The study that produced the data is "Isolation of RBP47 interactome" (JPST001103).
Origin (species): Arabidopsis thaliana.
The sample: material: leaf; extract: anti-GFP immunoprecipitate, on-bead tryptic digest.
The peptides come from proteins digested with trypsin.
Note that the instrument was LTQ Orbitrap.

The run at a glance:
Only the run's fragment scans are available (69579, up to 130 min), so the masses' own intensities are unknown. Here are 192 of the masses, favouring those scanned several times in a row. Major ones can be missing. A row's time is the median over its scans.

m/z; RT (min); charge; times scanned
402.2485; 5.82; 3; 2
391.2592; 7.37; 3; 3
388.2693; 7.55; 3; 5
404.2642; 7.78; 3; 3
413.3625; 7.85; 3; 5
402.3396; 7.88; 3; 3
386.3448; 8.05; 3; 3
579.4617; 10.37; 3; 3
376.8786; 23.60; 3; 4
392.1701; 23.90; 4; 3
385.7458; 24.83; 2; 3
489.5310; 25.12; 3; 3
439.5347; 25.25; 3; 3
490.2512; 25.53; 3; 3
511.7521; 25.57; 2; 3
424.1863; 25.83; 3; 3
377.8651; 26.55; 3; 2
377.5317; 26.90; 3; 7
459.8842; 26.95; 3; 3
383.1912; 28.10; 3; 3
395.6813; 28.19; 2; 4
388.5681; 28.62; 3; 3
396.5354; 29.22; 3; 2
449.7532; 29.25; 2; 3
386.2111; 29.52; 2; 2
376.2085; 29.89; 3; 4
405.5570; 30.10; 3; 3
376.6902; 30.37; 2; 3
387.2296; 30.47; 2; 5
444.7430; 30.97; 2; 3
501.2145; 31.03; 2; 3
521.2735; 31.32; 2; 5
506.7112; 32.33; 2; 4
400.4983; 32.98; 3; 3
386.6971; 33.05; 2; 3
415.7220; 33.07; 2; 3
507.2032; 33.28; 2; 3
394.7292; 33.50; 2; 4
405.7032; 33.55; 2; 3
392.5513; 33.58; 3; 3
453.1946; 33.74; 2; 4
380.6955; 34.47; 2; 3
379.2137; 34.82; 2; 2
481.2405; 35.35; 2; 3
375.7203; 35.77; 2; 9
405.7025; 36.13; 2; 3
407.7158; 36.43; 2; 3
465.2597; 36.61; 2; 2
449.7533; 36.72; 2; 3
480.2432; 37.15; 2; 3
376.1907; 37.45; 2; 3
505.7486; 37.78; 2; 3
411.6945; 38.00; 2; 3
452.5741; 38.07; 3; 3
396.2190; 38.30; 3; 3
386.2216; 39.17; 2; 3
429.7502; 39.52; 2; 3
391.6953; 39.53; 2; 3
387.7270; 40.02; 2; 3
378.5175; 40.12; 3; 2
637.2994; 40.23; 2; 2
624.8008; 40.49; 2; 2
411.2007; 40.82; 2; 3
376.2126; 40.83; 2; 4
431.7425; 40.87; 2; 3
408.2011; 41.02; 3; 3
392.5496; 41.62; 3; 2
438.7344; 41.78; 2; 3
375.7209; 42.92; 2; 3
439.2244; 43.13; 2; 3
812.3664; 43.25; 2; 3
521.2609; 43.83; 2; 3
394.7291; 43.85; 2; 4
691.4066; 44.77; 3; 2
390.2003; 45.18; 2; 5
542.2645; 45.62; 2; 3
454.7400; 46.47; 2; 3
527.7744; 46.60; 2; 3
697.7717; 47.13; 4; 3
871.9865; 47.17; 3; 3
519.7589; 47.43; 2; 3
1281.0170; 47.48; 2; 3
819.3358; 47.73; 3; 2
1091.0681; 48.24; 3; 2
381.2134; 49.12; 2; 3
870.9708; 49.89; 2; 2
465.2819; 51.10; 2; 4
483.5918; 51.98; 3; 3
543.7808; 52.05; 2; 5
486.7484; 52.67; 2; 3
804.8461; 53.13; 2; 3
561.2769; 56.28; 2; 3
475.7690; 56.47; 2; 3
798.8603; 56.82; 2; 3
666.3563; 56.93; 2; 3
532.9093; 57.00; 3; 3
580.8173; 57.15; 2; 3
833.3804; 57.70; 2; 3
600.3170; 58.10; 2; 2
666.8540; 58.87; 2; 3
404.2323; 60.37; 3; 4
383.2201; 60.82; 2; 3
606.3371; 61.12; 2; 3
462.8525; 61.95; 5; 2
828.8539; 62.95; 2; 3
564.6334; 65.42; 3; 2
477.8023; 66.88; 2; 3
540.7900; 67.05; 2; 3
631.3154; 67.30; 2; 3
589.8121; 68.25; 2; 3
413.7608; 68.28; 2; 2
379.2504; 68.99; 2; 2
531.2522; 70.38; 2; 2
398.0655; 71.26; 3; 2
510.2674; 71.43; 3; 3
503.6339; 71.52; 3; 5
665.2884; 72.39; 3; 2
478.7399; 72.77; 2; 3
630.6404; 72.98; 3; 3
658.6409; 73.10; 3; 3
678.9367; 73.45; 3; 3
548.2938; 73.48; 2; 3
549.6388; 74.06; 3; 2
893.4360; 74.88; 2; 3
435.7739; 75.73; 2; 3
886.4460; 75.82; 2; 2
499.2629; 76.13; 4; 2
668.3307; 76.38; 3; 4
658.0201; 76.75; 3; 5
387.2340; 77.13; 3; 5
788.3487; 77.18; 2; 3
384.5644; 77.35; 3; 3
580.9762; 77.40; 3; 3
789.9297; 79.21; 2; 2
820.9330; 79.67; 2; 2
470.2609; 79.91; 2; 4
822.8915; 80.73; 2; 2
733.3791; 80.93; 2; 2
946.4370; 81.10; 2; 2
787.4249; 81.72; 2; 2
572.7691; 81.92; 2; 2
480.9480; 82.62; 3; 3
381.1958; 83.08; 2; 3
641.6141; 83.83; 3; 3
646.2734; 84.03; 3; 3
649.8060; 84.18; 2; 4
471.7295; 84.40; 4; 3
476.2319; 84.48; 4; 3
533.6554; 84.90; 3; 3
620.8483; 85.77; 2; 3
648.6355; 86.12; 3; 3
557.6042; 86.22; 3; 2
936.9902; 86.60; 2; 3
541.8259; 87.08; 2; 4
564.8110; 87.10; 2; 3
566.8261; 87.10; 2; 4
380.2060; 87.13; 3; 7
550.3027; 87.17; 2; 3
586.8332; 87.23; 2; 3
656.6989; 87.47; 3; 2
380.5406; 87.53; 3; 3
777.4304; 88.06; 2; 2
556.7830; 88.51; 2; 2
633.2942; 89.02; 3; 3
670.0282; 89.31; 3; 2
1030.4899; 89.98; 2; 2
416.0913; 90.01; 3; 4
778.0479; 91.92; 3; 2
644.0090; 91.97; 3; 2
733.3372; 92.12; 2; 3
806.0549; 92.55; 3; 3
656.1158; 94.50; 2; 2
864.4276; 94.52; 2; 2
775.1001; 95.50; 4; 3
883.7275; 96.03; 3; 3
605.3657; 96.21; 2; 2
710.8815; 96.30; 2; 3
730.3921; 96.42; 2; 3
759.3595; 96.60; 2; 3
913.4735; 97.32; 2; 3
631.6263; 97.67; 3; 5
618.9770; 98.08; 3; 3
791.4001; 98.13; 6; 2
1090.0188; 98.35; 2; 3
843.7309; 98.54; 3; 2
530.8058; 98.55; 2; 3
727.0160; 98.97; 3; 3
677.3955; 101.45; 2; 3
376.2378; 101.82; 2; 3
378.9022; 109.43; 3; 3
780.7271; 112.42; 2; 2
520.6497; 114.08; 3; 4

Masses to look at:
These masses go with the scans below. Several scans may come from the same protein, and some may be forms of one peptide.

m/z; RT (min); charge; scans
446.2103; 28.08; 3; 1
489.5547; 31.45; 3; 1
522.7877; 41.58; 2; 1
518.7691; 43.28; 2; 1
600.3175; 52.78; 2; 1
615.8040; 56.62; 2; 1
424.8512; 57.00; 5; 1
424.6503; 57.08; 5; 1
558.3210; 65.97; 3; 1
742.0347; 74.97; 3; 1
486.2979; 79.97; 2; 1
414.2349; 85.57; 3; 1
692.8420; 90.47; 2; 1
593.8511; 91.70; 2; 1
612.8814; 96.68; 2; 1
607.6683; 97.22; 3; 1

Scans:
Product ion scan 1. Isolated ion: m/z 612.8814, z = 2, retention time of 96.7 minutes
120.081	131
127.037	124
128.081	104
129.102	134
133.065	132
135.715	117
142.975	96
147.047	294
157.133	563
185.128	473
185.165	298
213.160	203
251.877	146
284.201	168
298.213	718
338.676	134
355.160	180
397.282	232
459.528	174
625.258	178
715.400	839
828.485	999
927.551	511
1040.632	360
Peptide: ALLVLTPQELK
Conf.: probable
What each peak is:
828.485 → y7
715.400 → y6
298.213 → b3
157.133 → a2
927.551 → y8
185.128 → b2
1040.632 → y9
185.165 → internal LV-CO
397.282 → b4
213.160 → internal LV
355.160 → internal PQE
129.102 → y1-H2O

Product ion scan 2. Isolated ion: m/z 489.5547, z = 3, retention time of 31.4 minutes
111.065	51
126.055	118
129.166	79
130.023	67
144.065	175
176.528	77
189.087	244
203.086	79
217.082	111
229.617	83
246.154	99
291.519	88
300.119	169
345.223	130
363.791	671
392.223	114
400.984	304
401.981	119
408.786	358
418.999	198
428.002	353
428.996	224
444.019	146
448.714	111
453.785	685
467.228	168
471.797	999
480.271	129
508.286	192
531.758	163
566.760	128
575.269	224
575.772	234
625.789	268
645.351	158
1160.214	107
Peptide: DTTSESSNHYVAR
Conf.: secure
What each peak is:
625.789 → y11(2+)
189.087 → a2
575.772 → y10(2+)+i
575.269 → y10(2+)
508.286 → y4
300.119 → b3-H2O
467.228 → y8(2+)
531.758 → y9(2+)
645.351 → y5
345.223 → y3
566.760 → y10-NH3(2+)
217.082 → b2
246.154 → y2

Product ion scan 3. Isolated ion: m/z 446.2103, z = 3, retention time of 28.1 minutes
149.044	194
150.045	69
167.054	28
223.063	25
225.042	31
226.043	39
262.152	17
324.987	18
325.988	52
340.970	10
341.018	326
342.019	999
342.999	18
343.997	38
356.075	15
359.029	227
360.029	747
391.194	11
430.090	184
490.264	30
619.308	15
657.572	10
Peptide: MKDNQTEVESR
Conf.: probable
What each peak is:
490.264 → y4
262.152 → y2
619.308 → y5
391.194 → y3

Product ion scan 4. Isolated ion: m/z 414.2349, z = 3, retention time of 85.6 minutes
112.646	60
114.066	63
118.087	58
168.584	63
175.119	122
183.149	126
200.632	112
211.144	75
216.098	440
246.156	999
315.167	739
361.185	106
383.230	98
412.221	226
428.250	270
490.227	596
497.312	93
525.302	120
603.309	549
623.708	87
Peptide: TNVIPIIEDAR
Conf.: secure
What each peak is:
246.156 → y2
315.167 → b3
490.227 → y4
603.309 → y5
216.098 → b2
428.250 → b4
183.149 → internal IP-CO
175.119 → y1
525.302 → b5
361.185 → y3
211.144 → internal IP

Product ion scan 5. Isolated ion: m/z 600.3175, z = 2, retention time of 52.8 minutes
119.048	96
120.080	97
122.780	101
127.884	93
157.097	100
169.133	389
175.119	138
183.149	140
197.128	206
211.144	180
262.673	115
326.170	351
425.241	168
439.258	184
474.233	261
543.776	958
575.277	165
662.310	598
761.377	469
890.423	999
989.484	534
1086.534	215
Peptide: IPVEVSTPSDR
Conf.: secure
What each peak is:
890.423 → y8
543.776 → y10(2+)
662.310 → y6
989.484 → y9
761.377 → y7
169.133 → internal PV-CO
326.170 → internal PVE
474.233 → y4
1086.534 → y10
197.128 → internal PV
439.258 → b4
211.144 → b2
425.241 → internal PVEV
575.277 → y5
183.149 → a2
175.119 → y1

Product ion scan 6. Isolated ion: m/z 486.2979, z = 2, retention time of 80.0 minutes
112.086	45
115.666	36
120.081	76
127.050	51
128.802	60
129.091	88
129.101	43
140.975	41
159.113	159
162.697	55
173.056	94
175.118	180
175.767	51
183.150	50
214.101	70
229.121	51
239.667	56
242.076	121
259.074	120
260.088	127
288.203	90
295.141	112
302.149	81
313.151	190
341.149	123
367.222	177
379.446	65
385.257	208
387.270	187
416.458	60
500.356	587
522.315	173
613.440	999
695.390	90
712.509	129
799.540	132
Peptide: GDSVIIVLR
Conf.: secure
What each peak is:
613.440 → y5
500.356 → y4
387.270 → y3
175.118 → y1
799.540 → y7
712.509 → y6
260.088 → b3
341.149 → b4-H2O
242.076 → b3-H2O
173.056 → b2
288.203 → y2
112.086 → imm. R-NH3

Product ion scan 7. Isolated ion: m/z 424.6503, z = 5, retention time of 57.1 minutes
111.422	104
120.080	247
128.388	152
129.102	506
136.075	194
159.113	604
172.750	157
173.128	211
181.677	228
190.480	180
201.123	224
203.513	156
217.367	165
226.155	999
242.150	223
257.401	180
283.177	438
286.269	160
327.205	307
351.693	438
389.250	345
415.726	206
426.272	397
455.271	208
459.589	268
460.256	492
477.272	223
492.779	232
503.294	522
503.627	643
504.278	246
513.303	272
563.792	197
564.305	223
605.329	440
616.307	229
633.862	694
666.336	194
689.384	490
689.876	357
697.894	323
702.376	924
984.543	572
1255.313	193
Peptide: KPTVSVIQGPKPGKPTDLTR
Conf.: secure
What each peak is:
226.155 → b2
702.376 → y6
633.862 → y12(2+)
503.627 → y14(3+)+i
984.543 → y9
503.294 → y14(3+)
689.384 → y13-NH3(2+)
605.329 → y5
283.177 → internal GPK
351.693 → y6(2+)
426.272 → b4
389.250 → y3
697.894 → y13(2+)
327.205 → b3
513.303 → b5
504.278 → y4
492.779 → y9(2+)
201.123 → internal TV
242.150 → internal IQ
173.128 → internal TV-CO

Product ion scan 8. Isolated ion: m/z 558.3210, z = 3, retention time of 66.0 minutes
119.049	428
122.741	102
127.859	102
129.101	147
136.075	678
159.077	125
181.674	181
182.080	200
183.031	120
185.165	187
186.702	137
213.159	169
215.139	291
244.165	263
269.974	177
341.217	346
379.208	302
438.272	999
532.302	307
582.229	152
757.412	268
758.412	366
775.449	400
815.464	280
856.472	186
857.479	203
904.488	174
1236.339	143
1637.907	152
Peptide: GTDTVVLAVEKKSTPK
Conf.: favoured
What each peak is:
757.412 → b8
244.165 → y2
857.479 → b9+i
856.472 → b9
129.101 → y1-H2O
159.077 → b2

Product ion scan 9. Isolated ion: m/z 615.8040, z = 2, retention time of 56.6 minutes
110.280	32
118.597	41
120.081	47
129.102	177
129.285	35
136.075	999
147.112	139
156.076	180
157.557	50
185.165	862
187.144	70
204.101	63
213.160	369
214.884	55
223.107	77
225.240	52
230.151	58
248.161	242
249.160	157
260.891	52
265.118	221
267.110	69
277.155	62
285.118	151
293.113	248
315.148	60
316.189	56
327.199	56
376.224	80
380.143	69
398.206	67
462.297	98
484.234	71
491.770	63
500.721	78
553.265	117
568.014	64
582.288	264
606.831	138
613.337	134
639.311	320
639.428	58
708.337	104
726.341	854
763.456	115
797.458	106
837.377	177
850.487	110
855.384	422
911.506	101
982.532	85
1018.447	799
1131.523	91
Peptide: LVYDYSNTGAK
Conf.: probable
What each peak is:
136.075 → imm. Y
185.165 → a2
1018.447 → y9
855.384 → b7
213.160 → b2
837.377 → b7-H2O
129.102 → y1-H2O
147.112 → y1
376.224 → b3
500.721 → y9-H2O(2+)

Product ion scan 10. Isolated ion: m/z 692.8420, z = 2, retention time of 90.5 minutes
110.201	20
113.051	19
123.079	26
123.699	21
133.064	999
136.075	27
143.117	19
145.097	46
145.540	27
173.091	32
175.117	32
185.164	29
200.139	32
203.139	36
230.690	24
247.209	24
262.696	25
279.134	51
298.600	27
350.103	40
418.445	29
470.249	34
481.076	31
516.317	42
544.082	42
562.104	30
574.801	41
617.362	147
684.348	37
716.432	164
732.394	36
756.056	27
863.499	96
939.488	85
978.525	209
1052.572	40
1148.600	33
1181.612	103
Peptide: TASM[Oxidation]DFVTELVR
Conf.: secure
What each peak is:
978.525 → y8
716.432 → y6
617.362 → y5
863.499 → y7
145.097 → a2
516.317 → y4
350.103 → internal SM[Oxidation]D
1148.600 → y10-CH4SO
175.117 → y1
173.091 → b2

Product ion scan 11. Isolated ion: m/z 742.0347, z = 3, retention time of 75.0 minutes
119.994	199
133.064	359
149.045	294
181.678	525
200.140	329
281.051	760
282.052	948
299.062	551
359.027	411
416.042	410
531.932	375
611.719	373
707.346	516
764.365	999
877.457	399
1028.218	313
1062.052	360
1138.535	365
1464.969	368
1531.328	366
Peptide: NLVQSTTAAAGAGGM[Oxidation]LGPYSGGAR via the M+1 peak
Conf.: uncertain
What each peak is:
764.365 → y8
707.346 → y7
877.457 → y9
1138.535 → y12
200.140 → a2

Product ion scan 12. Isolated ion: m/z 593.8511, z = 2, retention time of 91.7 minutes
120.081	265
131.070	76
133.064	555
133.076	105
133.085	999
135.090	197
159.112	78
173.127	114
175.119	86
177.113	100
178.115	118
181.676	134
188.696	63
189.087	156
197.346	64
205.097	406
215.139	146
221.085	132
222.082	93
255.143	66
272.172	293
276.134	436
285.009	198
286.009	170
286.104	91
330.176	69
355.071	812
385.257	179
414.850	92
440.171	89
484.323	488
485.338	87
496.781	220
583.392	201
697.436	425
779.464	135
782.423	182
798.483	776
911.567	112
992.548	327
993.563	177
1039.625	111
Peptide: FGALTNVVIPR
Conf.: secure
What each peak is:
798.483 → y7
484.323 → y4
276.134 → b3
697.436 → y6
205.097 → b2
272.172 → y2
120.081 → imm. F
583.392 → y5
385.257 → y3
911.567 → y8
1039.625 → y10
175.119 → y1
255.143 → y2-NH3

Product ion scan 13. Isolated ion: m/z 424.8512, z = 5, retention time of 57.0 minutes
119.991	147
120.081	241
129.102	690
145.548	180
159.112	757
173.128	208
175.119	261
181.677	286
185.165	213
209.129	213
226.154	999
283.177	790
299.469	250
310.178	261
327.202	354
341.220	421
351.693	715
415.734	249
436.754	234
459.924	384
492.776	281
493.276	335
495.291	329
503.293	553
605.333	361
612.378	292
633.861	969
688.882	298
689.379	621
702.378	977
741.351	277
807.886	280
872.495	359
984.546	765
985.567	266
Peptide: KPTVSVIQGPKPGKPTDLTR via the M+1 peak
Conf.: probable
What each peak is:
226.154 → b2
702.378 → y6
633.861 → y12(2+)
283.177 → internal GPK
984.546 → y9
351.693 → y6(2+)
689.379 → y13-NH3(2+)
503.293 → y14(3+)
341.220 → internal VIQ
605.333 → y5
327.202 → b3
493.276 → y9(2+)+i
495.291 → b5-H2O
688.882 → y13-H2O(2+)
612.378 → b6
492.776 → y9(2+)
310.178 → b3-NH3
175.119 → y1
209.129 → b2-NH3

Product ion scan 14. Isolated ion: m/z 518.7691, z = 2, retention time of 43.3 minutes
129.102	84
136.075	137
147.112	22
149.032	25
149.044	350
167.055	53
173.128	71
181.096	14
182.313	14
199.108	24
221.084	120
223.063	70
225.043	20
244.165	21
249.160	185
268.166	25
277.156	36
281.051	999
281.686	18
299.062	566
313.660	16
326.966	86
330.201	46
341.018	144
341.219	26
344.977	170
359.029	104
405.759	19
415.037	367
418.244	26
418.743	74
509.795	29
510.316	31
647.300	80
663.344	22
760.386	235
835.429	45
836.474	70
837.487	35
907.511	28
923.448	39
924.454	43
Peptide: LYLENQEK
Conf.: probable
What each peak is:
760.386 → y6
249.160 → a2
136.075 → imm. Y
129.102 → y1-H2O
647.300 → y5
924.454 → y7+i
923.448 → y7
277.156 → b2
147.112 → y1

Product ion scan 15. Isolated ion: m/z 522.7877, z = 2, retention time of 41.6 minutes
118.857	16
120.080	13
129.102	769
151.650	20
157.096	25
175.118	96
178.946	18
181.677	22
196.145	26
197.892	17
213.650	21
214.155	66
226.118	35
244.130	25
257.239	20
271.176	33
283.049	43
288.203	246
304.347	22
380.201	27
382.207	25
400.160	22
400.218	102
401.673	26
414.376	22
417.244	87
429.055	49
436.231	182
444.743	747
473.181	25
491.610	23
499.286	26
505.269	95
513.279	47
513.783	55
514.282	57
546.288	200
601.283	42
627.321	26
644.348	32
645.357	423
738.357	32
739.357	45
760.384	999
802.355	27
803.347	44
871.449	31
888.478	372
Peptide: KQELEELR
Conf.: probable
What each peak is:
288.203 → y2
546.288 → y4
400.218 → y3-NH3
175.118 → y1
417.244 → y3
514.282 → precursor-H2O(2+)+i
513.783 → precursor-H2O(2+)
739.357 → b6-H2O
271.176 → y2-NH3
499.286 → b4

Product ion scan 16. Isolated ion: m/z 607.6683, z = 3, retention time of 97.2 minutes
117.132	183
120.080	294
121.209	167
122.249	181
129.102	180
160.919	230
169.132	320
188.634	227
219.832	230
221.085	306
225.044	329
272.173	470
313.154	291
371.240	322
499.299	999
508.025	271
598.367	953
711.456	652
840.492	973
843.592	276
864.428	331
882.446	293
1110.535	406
Peptide: KVFESFGSVELVQVPR
Conf.: probable
What each peak is:
499.299 → y4
840.492 → y7
598.367 → y5
711.456 → y6
272.173 → y2
1110.535 → b10
864.428 → b8-H2O
371.240 → y3
120.080 → imm. F
882.446 → b8

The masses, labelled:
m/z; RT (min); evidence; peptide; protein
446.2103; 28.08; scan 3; MKDNQTEVESR; HMGB5
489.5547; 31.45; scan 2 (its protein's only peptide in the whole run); DTTSESSNHYVAR; GSL-OH (rests on one peptide)
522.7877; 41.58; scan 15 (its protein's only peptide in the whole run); KQELEELR; hypothetical protein (A0A654EDP4) (rests on one peptide)
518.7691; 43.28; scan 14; LYLENQEK; CLC2
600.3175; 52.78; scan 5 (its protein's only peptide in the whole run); IPVEVSTPSDR; FDC2 (rests on one peptide)
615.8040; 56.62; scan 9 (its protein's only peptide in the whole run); LVYDYSNTGAK; SMXL4 (rests on one peptide)
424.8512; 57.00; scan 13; KPTVSVIQGPKPGKPTDLTR via the M+1 peak; CLC2
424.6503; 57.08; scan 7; KPTVSVIQGPKPGKPTDLTR; CLC2
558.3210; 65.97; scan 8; GTDTVVLAVEKKSTPK (uncertain); PAD2 (or a close relative), if the peptide is right
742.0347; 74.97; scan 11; NLVQSTTAAAGAGGM[Oxidation]LGPYSGGAR via the M+1 peak (uncertain); Splicing factor, CC1-like protein (F4ILE1), if the peptide is right
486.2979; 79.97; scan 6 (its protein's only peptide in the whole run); GDSVIIVLR; snRNP core protein D2 (A0A5S9XN75) (rests on one peptide)
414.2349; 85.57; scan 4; TNVIPIIEDAR; FIB1 (or a close relative)
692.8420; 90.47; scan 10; TASM[Oxidation]DFVTELVR; At3g59020
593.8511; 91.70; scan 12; FGALTNVVIPR; U2AF65A
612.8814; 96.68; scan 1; ALLVLTPQELK; RH27
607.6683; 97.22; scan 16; KVFESFGSVELVQVPR; Splicing factor, CC1-like protein (F4ILE1)

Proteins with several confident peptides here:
- Scans 7, 13 and 14: 2 peptides of Clathrin light chain 2 (CLC2, O04209). These scans cover residues 148-155 and 193-212 of its 258 residues.